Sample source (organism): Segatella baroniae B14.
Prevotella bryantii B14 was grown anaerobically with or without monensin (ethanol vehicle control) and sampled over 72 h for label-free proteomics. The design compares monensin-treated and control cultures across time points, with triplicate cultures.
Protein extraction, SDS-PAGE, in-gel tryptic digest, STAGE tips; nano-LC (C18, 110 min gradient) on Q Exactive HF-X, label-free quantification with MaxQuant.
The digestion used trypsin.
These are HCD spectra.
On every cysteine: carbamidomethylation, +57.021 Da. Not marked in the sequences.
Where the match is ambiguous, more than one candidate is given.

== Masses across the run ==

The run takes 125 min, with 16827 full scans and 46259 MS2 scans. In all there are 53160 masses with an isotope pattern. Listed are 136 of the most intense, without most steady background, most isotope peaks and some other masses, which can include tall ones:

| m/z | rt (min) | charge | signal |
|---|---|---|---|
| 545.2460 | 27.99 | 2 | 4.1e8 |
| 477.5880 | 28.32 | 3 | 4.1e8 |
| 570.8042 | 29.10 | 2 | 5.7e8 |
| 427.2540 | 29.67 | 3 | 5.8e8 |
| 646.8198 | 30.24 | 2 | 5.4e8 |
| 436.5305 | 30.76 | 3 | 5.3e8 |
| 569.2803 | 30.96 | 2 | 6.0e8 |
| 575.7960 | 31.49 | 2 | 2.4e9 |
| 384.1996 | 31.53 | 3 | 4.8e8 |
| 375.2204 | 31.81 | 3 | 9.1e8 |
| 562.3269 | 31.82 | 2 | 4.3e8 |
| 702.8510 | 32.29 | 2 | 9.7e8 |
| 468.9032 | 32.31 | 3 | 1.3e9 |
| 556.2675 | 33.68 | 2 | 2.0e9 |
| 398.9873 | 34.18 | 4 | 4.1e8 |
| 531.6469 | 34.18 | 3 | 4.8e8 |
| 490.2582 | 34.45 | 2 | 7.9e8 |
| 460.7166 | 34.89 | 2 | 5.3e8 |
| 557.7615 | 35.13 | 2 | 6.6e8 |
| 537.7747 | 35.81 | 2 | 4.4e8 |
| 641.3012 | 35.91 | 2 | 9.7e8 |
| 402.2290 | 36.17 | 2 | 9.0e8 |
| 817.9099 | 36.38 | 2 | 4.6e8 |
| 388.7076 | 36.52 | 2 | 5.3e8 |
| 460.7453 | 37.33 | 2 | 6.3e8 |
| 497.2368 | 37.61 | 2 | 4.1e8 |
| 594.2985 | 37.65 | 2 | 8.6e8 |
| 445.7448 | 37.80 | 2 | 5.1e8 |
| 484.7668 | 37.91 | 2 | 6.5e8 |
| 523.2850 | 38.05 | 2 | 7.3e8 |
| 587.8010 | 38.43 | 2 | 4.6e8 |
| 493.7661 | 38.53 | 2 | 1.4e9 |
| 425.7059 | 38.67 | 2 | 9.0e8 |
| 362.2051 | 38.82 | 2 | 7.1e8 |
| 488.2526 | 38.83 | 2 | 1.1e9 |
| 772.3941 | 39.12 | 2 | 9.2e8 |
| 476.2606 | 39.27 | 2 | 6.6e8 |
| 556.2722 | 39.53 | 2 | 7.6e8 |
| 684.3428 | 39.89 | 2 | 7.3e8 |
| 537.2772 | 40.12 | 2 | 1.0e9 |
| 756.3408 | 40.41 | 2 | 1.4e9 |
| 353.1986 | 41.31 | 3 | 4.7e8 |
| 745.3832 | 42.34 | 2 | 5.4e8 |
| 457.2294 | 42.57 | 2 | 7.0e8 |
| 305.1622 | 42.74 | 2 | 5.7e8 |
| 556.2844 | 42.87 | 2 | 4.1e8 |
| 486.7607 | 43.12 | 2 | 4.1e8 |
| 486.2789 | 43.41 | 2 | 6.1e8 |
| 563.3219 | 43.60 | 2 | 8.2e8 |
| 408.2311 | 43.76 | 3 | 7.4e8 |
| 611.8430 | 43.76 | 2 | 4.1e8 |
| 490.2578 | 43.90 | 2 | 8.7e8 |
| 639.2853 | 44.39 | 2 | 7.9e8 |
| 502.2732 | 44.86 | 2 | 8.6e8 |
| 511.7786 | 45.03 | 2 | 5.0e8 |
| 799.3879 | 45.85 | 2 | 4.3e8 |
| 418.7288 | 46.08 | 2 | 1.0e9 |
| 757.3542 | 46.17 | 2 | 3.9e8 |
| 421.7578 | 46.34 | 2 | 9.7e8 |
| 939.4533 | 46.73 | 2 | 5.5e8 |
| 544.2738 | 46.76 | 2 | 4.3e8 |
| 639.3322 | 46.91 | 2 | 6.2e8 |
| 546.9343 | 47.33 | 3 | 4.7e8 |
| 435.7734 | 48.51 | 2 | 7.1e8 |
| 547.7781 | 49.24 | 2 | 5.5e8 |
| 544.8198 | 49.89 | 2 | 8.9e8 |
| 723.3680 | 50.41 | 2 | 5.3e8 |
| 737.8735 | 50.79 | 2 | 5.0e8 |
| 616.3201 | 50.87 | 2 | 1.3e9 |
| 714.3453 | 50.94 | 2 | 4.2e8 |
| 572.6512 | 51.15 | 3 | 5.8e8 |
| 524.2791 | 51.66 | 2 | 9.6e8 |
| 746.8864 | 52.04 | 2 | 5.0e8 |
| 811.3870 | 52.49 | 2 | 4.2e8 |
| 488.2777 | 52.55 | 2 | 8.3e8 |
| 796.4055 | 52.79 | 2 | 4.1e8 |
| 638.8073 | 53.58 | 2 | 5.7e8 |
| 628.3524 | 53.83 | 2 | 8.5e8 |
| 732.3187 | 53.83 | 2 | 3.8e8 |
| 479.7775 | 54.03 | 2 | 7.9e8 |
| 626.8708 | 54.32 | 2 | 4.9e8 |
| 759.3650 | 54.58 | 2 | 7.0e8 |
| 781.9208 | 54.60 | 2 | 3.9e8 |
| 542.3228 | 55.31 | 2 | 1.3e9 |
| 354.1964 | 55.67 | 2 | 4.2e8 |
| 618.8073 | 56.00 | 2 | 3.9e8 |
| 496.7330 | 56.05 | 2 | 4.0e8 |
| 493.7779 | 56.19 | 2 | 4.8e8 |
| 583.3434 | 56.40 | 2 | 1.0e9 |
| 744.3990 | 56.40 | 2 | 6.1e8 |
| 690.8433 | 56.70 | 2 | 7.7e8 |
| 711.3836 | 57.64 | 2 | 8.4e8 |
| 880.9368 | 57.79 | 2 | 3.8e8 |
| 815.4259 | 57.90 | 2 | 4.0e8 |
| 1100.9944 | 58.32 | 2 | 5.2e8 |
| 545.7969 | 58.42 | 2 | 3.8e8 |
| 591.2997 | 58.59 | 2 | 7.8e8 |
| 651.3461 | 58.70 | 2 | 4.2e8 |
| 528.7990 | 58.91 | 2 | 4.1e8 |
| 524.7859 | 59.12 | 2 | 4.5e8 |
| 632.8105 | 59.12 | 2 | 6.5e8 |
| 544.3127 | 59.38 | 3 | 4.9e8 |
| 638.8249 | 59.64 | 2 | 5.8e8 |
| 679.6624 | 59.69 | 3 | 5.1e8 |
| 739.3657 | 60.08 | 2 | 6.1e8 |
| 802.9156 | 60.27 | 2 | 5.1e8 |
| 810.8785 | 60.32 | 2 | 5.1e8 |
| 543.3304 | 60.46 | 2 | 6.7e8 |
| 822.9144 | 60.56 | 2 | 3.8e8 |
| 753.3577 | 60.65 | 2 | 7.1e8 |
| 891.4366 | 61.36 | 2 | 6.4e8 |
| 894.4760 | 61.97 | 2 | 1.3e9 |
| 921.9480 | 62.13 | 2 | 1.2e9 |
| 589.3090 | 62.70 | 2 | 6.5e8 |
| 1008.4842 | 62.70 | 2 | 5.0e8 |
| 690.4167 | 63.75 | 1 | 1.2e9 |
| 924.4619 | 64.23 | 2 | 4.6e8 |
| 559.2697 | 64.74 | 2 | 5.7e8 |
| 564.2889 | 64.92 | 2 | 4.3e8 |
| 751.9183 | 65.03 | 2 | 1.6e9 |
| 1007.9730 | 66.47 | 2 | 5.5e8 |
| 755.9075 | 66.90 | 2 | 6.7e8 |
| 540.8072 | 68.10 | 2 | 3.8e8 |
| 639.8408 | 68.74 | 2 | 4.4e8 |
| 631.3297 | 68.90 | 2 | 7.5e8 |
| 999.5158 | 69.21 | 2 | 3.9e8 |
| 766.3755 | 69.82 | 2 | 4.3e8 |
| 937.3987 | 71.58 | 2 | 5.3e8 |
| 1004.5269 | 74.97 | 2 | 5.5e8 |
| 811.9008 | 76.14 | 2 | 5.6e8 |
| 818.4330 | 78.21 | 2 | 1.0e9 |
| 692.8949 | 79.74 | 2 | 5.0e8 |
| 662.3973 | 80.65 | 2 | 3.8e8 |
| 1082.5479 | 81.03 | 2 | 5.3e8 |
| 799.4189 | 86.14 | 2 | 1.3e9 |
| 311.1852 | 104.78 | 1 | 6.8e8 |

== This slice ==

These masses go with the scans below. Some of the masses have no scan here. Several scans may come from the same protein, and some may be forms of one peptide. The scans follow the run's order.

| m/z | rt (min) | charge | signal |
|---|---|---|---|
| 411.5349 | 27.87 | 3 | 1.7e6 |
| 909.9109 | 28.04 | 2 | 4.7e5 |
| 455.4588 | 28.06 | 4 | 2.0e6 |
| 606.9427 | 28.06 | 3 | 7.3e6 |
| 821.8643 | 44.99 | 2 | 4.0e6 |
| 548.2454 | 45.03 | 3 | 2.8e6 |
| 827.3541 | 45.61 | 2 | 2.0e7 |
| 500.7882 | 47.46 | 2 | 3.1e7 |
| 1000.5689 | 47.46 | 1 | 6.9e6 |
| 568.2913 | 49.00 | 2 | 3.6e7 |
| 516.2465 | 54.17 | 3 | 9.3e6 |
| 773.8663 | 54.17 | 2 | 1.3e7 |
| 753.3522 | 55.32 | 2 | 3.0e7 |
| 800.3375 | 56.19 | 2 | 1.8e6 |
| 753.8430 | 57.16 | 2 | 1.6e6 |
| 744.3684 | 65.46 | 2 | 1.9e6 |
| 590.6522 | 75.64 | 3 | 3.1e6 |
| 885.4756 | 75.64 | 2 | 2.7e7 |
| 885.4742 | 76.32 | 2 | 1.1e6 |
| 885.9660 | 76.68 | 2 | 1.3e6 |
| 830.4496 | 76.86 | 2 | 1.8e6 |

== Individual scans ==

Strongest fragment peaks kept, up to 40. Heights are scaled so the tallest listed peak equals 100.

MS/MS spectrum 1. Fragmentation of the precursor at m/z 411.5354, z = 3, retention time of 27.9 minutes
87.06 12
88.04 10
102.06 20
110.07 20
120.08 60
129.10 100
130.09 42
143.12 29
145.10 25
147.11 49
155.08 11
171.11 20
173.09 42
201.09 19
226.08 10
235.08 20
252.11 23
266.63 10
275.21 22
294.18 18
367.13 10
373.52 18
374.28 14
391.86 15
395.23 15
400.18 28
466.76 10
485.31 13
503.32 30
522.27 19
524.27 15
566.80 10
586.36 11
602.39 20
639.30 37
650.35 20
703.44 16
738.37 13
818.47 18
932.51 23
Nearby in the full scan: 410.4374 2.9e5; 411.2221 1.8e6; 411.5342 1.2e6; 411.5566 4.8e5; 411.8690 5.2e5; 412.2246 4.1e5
Suggested sequence: NHDKVDETFK [99%]
Annotation: a1 at 87.06 | imm D at 88.04 | imm E at 102.06 | imm H at 110.07 | imm F at 120.08 | y1-H2O at 129.10 | y1-NH3 at 130.09 | y1 at 147.11 | b2-NH3 at 235.08 | b2 at 252.11 | y2 at 294.18 | b3 at 367.13 | y9³⁺ at 373.52 | y3 at 395.23 | y4 at 524.27 | y5 at 639.30 | y6 at 738.37
Another precursor seems to contribute: VAENDTVEVKK [z=3] - b2 at 171.11 | y2 at 275.21 | y3 at 374.28 | y4 at 503.32 | y5 at 602.39 | y6 at 703.44 | y7 at 818.47 | y8 at 932.51

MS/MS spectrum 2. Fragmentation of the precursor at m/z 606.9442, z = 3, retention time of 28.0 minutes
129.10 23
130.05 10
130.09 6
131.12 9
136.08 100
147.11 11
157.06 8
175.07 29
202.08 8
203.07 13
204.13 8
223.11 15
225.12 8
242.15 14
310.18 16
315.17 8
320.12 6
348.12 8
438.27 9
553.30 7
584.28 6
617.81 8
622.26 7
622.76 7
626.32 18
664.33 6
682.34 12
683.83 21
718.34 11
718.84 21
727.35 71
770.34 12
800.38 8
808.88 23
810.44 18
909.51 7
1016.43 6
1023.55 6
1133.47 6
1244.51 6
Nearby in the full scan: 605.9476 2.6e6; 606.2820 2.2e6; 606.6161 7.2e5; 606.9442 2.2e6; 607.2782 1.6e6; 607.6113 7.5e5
Suggested sequence: DSYSDNNNVKEDKYK [99%]
Annotation: y1-H2O at 129.10 | y1-NH3 at 130.09 | imm Y at 136.08 | y1 at 147.11 | a2 at 175.07 | b2 at 203.07 | y2 at 310.18 | b3-H2O at 348.12 | y3 at 438.27 | y4 at 553.30 | y10-NH3²⁺ at 617.81 | y10²⁺ at 626.32 | y5-H2O at 664.33 | y5 at 682.34 | y11²⁺ at 683.83 | y12-H2O²⁺ at 718.34 | y12-NH3²⁺ at 718.84 | y12²⁺ at 727.35 | y13-NH3²⁺ at 800.38 | y13²⁺ at 808.88 | y6 at 810.44 | y7 at 909.51 | y8 at 1023.55

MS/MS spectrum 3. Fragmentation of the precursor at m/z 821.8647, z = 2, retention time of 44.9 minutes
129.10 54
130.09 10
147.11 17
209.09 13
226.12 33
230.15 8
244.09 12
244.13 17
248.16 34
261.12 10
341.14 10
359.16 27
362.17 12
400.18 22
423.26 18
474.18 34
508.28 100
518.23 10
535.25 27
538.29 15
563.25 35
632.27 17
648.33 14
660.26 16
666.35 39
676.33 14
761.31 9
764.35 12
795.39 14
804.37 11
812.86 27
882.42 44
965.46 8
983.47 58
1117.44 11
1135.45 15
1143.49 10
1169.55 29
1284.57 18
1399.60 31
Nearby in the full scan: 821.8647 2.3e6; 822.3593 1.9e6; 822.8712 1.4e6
Suggested sequence: DKDDWTSEGTPYTK [99%]
Annotation: y1-H2O at 129.10 | y1-NH3 at 130.09 | y1 at 147.11 | b2-H2O at 226.12 | y2-H2O at 230.15 | b2 at 244.13 | y2 at 248.16 | int PY at 261.12 | b3-H2O at 341.14 | b3 at 359.16 | int TPY at 362.17 | b4 at 474.18 | y4 at 508.28 | a5 at 632.27 | y6-H2O at 648.33 | b5 at 660.26 | y6 at 666.35 | b6 at 761.31 | y13²⁺ at 764.35 | y7 at 795.39 | precursor-H2O²⁺ at 812.86 | y8 at 882.42 | y9-H2O at 965.46 | y9 at 983.47 | b10-H2O at 1117.44 | b10 at 1135.45 | y10 at 1169.55 | y11 at 1284.57 | y12 at 1399.60

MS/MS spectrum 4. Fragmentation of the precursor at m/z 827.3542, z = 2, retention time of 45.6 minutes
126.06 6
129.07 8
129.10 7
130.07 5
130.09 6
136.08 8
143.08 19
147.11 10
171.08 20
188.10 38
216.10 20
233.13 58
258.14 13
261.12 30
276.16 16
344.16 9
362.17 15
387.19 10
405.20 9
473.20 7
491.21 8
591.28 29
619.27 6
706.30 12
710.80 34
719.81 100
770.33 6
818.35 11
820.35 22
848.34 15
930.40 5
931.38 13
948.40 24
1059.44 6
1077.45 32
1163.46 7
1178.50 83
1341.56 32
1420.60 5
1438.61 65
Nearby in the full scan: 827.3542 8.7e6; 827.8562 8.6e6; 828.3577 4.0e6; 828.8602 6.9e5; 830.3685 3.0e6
Suggested sequence: NTPYTEQNDWEEK [99%]
Annotation: y1-H2O at 129.10 | y1-NH3 at 130.09 | imm Y at 136.08 | y1 at 147.11 | a2 at 188.10 | b2 at 216.10 | int PY-CO at 233.13 | y2-H2O at 258.14 | int PY at 261.12 | y2 at 276.16 | int TPY-H2O at 344.16 | int TPY at 362.17 | y3-H2O at 387.19 | y3 at 405.20 | int TEQN at 473.20 | int PYTE at 491.21 | y4 at 591.28 | int PYTEQ at 619.27 | b6 at 706.30 | y11-H2O²⁺ at 710.80 | y11²⁺ at 719.81 | y12²⁺ at 770.33 | precursor-H2O²⁺ at 818.35 | y6 at 820.35 | b8-H2O at 930.40 | b8-NH3 at 931.38 | b8 at 948.40 | y8-H2O at 1059.44 | y8 at 1077.45 | y9 at 1178.50 | y10 at 1341.56 | y11-H2O at 1420.60 | y11 at 1438.61

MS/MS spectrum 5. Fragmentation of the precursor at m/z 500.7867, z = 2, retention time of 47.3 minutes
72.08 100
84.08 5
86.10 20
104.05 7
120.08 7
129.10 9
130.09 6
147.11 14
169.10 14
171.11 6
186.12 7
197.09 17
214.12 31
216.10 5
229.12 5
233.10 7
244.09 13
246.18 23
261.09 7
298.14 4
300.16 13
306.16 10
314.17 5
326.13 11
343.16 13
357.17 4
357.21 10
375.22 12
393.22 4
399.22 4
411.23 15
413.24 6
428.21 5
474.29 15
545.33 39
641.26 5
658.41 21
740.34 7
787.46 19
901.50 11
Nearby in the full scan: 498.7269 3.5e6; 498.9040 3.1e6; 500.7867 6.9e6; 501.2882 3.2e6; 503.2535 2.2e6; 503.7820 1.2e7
Suggested sequence: VNELAVEVK [99%]
Annotation: imm V at 72.08 | imm K-NH3 at 84.08 | imm L/I at 86.10 | y1-H2O at 129.10 | y1-NH3 at 130.09 | y1 at 147.11 | int AV at 171.11 | a2 at 186.12 | b2-NH3 at 197.09 | b2 at 214.12 | int NE-CO at 216.10 | int VE at 229.12 | int NE at 244.09 | y2 at 246.18 | int AVE at 300.16 | int ELA at 314.17 | b3-NH3 at 326.13 | b3 at 343.16 | int NEL at 357.17 | y3-H2O at 357.21 | y3 at 375.22 | int AVEV at 399.22 | int ELAV at 413.24 | int NELA at 428.21 | y4 at 474.29 | y5 at 545.33 | y6 at 658.41 | y7 at 787.46 | y8 at 901.50

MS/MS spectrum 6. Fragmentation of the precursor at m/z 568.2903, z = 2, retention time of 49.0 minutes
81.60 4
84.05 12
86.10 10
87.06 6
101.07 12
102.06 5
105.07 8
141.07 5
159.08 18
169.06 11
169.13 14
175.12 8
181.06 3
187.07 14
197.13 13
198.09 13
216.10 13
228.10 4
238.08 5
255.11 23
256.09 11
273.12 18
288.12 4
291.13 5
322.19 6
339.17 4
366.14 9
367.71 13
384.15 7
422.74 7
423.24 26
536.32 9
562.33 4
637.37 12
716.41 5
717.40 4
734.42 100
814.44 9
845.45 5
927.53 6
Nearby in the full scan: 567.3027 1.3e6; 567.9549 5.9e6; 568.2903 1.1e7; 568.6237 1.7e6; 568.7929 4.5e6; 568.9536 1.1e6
Suggested sequence: EGSQPTITFR [99%]
Annotation: imm E-H2O at 84.05 | imm L/I at 86.10 | imm Q at 101.07 | a1 at 102.06 | a2 at 159.08 | b2-H2O at 169.06 | y1 at 175.12 | b2 at 187.07 | int SQ-H2O at 198.09 | int SQ at 216.10 | int GSQ-H2O at 255.11 | b3-H2O at 256.09 | int GSQ at 273.12 | y2 at 322.19 | y6²⁺ at 367.71 | b4-H2O at 384.15 | y7-H2O²⁺ at 422.74 | y3 at 423.24 | y4 at 536.32 | y5 at 637.37 | y6-H2O at 716.41 | y6 at 734.42 | y7-NH3 at 845.45

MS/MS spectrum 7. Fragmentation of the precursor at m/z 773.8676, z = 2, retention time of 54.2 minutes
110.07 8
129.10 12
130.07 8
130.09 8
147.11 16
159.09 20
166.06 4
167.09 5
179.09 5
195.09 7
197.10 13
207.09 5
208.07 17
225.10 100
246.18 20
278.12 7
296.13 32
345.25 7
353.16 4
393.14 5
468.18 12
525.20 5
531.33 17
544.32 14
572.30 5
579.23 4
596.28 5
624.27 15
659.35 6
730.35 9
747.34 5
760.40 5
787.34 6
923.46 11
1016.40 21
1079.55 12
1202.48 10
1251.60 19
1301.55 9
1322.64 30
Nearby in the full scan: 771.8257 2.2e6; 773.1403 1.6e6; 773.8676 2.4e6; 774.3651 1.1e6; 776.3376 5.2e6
Suggested sequence: SHAGDGVYNDWVVK [99%]
Annotation: imm H at 110.07 | y1-H2O at 129.10 | y1-NH3 at 130.09 | y1 at 147.11 | imm W at 159.09 | a2 at 197.10 | b2-H2O at 207.09 | b2 at 225.10 | y2 at 246.18 | b3-H2O at 278.12 | b3 at 296.13 | y3 at 345.25 | b4 at 353.16 | int YND at 393.14 | b5 at 468.18 | b6 at 525.20 | y4 at 531.33 | a7 at 596.28 | b7 at 624.27 | y13²⁺ at 730.35 | y6 at 760.40 | b8 at 787.34 | y7 at 923.46 | b10 at 1016.40 | y9 at 1079.55 | b11 at 1202.48 | y11 at 1251.60 | b12 at 1301.55 | y12 at 1322.64

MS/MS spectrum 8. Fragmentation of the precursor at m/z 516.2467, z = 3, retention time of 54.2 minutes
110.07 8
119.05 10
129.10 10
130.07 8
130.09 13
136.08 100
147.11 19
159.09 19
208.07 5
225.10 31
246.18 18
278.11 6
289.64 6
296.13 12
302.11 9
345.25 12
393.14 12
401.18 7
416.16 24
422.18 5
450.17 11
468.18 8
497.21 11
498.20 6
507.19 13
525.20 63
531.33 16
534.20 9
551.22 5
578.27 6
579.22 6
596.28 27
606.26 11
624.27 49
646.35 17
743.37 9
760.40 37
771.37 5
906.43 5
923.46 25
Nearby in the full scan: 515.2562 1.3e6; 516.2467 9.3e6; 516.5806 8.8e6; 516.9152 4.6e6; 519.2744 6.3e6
The same neutral mass as scan 7, at another charge and at about the same time. Shared peaks include scan 7's b6, b7, y1, y2, y3, y4, y6 and y7.
Suggested sequence: SHAGDGVYNDWVVK [99%]
Annotation: imm H at 110.07 | y1-H2O at 129.10 | y1-NH3 at 130.09 | imm Y at 136.08 | y1 at 147.11 | imm W at 159.09 | b2 at 225.10 | y2 at 246.18 | int YN at 278.11 | b3 at 296.13 | int DW at 302.11 | y3 at 345.25 | int YND at 393.14 | int DWV at 401.18 | int NDW at 416.16 | b5-H2O at 450.17 | b5 at 468.18 | a6 at 497.21 | b6-H2O at 507.19 | b6 at 525.20 | y4 at 531.33 | int YNDW at 579.22 | a7 at 596.28 | b7-H2O at 606.26 | b7 at 624.27 | y5 at 646.35 | y6-NH3 at 743.37 | y6 at 760.40 | y7-NH3 at 906.43 | y7 at 923.46

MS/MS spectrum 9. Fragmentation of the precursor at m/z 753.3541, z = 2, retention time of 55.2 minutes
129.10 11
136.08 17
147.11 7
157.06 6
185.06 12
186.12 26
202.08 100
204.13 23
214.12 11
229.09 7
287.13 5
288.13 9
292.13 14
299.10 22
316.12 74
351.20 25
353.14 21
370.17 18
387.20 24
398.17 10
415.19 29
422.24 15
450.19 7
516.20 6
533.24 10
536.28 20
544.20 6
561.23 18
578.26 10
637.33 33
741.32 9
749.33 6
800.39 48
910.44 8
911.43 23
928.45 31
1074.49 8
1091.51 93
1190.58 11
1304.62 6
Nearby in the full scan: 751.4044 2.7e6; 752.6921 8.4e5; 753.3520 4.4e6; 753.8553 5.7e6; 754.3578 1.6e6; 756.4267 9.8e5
Suggested sequence: SNNVYQYTNAFGK [99%]
Annotation: y1-H2O at 129.10 | imm Y at 136.08 | y1 at 147.11 | b2-NH3 at 185.06 | y2-H2O at 186.12 | b2 at 202.08 | y2 at 204.13 | int NV at 214.12 | int NN at 229.09 | int TNA at 287.13 | a3 at 288.13 | int YQ at 292.13 | b3-NH3 at 299.10 | b3 at 316.12 | y3 at 351.20 | a4 at 387.20 | b4-NH3 at 398.17 | b4 at 415.19 | y4 at 422.24 | int YTNA at 450.19 | y5 at 536.28 | b5-NH3 at 561.23 | b5 at 578.26 | y6 at 637.33 | y7 at 800.39 | y8-H2O at 910.44 | y8-NH3 at 911.43 | y8 at 928.45 | y9-NH3 at 1074.49 | y9 at 1091.51 | y10 at 1190.58 | y11 at 1304.62

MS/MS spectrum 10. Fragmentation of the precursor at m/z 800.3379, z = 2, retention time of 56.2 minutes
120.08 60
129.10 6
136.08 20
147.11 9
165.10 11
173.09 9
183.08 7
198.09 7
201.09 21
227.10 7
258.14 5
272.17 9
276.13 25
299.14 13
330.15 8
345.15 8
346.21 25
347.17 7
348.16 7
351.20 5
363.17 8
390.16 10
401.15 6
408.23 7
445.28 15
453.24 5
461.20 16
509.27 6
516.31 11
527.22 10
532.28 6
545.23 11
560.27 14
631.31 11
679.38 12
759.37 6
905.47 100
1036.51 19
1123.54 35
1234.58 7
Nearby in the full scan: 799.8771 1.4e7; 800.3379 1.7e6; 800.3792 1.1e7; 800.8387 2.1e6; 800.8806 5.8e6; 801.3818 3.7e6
Suggested sequence: YYCTEDDMYIVK [60%]
Annotation: y1-H2O at 129.10 | imm Y at 136.08 | y1 at 147.11 | a2 at 299.14
Another precursor seems to contribute: EAFQSMPEYAVAQK [z=2] - b2 at 201.09 | y3 at 346.21 | b3 at 348.16 | y4 at 445.28 | y5 at 516.31 | y6 at 679.38 | y8 at 905.47 | y9 at 1036.51 | y10 at 1123.54

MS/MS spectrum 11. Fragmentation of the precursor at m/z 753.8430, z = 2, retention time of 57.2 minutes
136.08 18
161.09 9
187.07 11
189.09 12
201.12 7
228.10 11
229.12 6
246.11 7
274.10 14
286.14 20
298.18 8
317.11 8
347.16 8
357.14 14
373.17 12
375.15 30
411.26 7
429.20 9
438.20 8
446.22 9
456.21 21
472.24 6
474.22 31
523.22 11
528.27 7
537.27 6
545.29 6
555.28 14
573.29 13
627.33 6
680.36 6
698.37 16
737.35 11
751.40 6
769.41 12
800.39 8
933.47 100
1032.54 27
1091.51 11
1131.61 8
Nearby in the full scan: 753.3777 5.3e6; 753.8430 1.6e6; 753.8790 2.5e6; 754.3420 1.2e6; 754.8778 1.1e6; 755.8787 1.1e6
Suggested sequence: SN(+0.98)NVYQYTNAFGK [30%]; else SNN(+0.98)VYQYTNAFGK [15%]
The doubt is over which residue is modified.
Annotation (top candidate): imm Y at 136.08 | b3 at 317.11 | y8-NH3²⁺ at 456.21 | y7 at 800.39 | y9 at 1091.51

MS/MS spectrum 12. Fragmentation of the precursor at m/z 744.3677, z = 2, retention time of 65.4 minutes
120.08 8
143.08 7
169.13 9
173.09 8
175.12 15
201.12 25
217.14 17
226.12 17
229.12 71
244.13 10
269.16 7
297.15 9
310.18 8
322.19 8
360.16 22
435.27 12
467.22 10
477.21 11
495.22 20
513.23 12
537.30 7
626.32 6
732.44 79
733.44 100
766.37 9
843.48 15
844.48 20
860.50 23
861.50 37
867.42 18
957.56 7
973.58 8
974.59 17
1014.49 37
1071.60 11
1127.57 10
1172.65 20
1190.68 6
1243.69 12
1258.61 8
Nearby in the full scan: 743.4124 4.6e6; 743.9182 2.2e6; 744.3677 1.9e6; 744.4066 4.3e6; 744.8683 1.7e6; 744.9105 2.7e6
Suggested sequence: VEMIFTNDNIYK selected as M+1 [99%]
Annotation: imm F at 120.08 | a2 at 201.12 | b2 at 229.12 | y2 at 310.18 | b3 at 360.16 | y4 at 537.30 | y6 at 766.37 | y7 at 867.42 | y8 at 1014.49 | y9 at 1127.57 | y10 at 1258.61

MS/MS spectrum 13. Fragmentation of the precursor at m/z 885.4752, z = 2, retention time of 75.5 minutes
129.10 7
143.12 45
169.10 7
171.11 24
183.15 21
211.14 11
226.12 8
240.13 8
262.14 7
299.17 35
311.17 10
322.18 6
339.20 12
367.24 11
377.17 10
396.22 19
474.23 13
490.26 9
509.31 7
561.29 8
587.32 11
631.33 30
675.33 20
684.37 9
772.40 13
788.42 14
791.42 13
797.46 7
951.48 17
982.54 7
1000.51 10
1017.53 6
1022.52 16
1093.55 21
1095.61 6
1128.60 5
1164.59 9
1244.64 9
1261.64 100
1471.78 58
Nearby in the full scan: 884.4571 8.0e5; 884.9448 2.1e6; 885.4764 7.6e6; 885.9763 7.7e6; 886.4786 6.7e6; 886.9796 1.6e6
Suggested sequence: GIQPLPAAAYINAIDKD [99%]
Annotation: a2 at 143.12 | int PA at 169.10 | b2 at 171.11 | int PL-CO at 183.15 | int PL at 211.14 | int QP at 226.12 | int PAA at 240.13 | y2 at 262.14 | b3 at 299.17 | int PAAA at 311.17 | int IQP at 339.20 | y3 at 377.17 | b4 at 396.22 | int PAAAY at 474.23 | b5 at 509.31 | y5 at 561.29 | int PAAAYI at 587.32 | y12²⁺ at 631.33 | y6 at 675.33 | y7 at 788.42 | y15-H2O²⁺ at 791.42 | y8 at 951.48 | b10 at 982.54 | y9 at 1022.52 | y10 at 1093.55 | y11 at 1164.59 | y12 at 1261.64 | y14 at 1471.78

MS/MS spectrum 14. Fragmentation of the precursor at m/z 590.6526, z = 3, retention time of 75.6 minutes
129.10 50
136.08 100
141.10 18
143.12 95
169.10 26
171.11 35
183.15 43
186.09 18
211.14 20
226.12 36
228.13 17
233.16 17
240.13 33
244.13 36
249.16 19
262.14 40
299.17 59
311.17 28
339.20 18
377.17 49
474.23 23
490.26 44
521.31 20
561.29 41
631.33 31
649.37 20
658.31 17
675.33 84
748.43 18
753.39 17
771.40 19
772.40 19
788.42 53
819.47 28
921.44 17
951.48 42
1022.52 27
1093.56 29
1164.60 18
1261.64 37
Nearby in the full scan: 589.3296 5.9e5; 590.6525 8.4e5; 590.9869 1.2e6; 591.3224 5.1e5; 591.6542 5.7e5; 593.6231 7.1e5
The same neutral mass as scan 13, in a different charge state and at about the same time. Shared peaks include scan 13's y6, y7, y8, y9, y10, y11, y12 and y12²⁺.
Suggested sequence: GIQPLPAAAYINAIDKD [99%]
Annotation: imm Y at 136.08 | int PA-CO at 141.10 | a2 at 143.12 | int PA at 169.10 | b2 at 171.11 | int PL-CO at 183.15 | int NA at 186.09 | int PL at 211.14 | int QP at 226.12 | int IN at 228.13 | int PAA at 240.13 | y2-H2O at 244.13 | y2 at 262.14 | b3 at 299.17 | int PAAA at 311.17 | int IQP at 339.20 | y3 at 377.17 | int PAAAY at 474.23 | y4 at 490.26 | int PLPAAA at 521.31 | y5 at 561.29 | y12²⁺ at 631.33 | y6-NH3 at 658.31 | y6 at 675.33 | b8 at 748.43 | y7-NH3 at 771.40 | y7 at 788.42 | b9 at 819.47 | y8 at 951.48 | y9 at 1022.52 | y10 at 1093.56 | y11 at 1164.60 | y12 at 1261.64

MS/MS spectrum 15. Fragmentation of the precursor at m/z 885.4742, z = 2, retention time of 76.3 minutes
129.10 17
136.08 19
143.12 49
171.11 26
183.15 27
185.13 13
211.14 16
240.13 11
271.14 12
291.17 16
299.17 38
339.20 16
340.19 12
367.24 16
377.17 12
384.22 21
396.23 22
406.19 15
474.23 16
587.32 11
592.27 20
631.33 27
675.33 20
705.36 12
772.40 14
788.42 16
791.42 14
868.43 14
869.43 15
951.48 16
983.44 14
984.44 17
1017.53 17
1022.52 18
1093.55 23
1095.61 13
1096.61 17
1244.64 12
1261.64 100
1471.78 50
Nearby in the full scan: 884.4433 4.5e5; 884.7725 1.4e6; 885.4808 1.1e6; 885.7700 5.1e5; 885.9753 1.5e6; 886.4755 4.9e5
The same precursor as scan 13. Recurring here: scan 13's y6, y7, y8, y9, y10, y12, y12²⁺ and y14.
Suggested sequence: GIQPLPAAAYINAIDKD [99%]
Annotation: imm Y at 136.08 | a2 at 143.12 | b2 at 171.11 | int PL-CO at 183.15 | int AI at 185.13 | int PL at 211.14 | int PAA at 240.13 | b3 at 299.17 | int IQP at 339.20 | y3 at 377.17 | b4 at 396.23 | int PAAAY at 474.23 | int PAAAYI at 587.32 | y12²⁺ at 631.33 | y6 at 675.33 | y7 at 788.42 | y15-H2O²⁺ at 791.42 | y8 at 951.48 | y9 at 1022.52 | y10 at 1093.55 | y12 at 1261.64 | y14 at 1471.78

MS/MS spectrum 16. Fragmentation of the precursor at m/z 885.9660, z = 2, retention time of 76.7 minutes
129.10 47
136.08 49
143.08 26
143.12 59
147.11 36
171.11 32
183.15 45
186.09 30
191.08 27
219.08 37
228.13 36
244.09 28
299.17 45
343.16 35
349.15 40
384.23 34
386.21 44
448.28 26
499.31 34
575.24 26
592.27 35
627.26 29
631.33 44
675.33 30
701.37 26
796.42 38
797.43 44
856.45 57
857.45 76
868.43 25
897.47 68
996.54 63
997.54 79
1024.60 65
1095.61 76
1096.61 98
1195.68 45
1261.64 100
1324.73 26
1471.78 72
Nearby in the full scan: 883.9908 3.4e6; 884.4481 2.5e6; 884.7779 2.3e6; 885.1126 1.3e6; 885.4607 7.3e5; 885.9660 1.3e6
Suggested sequence: no confident match

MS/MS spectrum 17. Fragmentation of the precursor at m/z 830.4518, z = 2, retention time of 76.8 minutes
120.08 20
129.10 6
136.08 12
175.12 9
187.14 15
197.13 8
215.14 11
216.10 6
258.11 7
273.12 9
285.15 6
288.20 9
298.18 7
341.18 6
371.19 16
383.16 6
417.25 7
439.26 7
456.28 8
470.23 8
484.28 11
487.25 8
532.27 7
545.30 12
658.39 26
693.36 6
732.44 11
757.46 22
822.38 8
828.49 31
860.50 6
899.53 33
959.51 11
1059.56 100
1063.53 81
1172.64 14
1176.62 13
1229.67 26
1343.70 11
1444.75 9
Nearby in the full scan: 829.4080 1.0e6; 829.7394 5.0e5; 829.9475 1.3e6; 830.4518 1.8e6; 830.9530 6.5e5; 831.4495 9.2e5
Suggested sequence: ITTNGICAAVLQELR selected as M+1 [99%]
Annotation: y1 at 175.12 | a2 at 187.14 | b2-H2O at 197.13 | b2 at 215.14 | int TN at 216.10 | int QE at 258.11 | int TNG at 273.12 | int NGI at 285.15 | y2 at 288.20 | b3-H2O at 298.18 | int LQE at 371.19 | y3 at 417.25 | b5-NH3 at 470.23 | int LQEL at 484.28 | b5 at 487.25 | y4 at 545.30 | y5 at 658.39 | y6 at 757.46 | y7 at 828.49 | y8 at 899.53 | y9 at 1059.56 | y10 at 1172.64 | y11 at 1229.67 | y12 at 1343.70 | y13 at 1444.75

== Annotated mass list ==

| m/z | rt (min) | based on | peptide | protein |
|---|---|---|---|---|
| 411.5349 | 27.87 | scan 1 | NHDKVDETFK | Putative lipoprotein (D8DTP2) |
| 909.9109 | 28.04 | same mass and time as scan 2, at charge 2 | DSYSDNNNVKEDKYK | Putative lipoprotein (D8DTP2) |
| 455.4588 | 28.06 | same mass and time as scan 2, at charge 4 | DSYSDNNNVKEDKYK | Putative lipoprotein (D8DTP2) |
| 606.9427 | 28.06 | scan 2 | DSYSDNNNVKEDKYK | Putative lipoprotein (D8DTP2) |
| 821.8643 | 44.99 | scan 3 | DKDDWTSEGTPYTK | Putative lipoprotein (D8DTP2) |
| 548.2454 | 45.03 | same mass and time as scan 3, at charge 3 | DKDDWTSEGTPYTK | Putative lipoprotein (D8DTP2) |
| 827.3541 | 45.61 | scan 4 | NTPYTEQNDWEEK | Putative lipoprotein (D8DTP2) |
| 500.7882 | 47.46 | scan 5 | VNELAVEVK | Putative lipoprotein (D8DTP2) |
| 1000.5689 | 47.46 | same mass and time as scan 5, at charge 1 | VNELAVEVK | Putative lipoprotein (D8DTP2) |
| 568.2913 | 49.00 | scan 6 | EGSQPTITFR | Putative lipoprotein (D8DTP2) |
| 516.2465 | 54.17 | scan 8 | SHAGDGVYNDWVVK | Putative lipoprotein (D8DTP2) |
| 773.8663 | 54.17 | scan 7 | SHAGDGVYNDWVVK | Putative lipoprotein (D8DTP2) |
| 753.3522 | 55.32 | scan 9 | SNNVYQYTNAFGK | Putative lipoprotein (D8DTP2) |
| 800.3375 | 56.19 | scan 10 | YYCTEDDMYIVK (uncertain) | Putative lipoprotein (D8DTP2), if the peptide is right |
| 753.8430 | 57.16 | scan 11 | SN(+0.98)NVYQYTNAFGK (only a guess) | Putative lipoprotein (D8DTP2), if the peptide is right |
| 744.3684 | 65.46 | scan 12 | VEMIFTNDNIYK selected as M+1 | Putative lipoprotein (D8DTP2) |
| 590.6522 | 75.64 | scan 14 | GIQPLPAAAYINAIDKD | Putative lipoprotein (D8DTP2) |
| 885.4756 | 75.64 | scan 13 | GIQPLPAAAYINAIDKD | Putative lipoprotein (D8DTP2) |
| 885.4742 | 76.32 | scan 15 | GIQPLPAAAYINAIDKD | Putative lipoprotein (D8DTP2) |
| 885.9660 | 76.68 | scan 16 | unknown | - |
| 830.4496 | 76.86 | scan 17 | ITTNGICAAVLQELR selected as M+1 | Putative lipoprotein (D8DTP2) |

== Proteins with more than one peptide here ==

- Scans 1, 2, 3, 4, 5, 6, 7, 8, 9, 12, 13, 14, 15 and 17: 11 peptides of Putative lipoprotein (PBR_1293, D8DTP2, Segatella baroniae). These scans cover residues 214-228, 261-274, 345-354, 382-396, 436-481, 484-496, 502-513 and 519-535 of its 535 residues. Scans 10 and 11 may belong here too.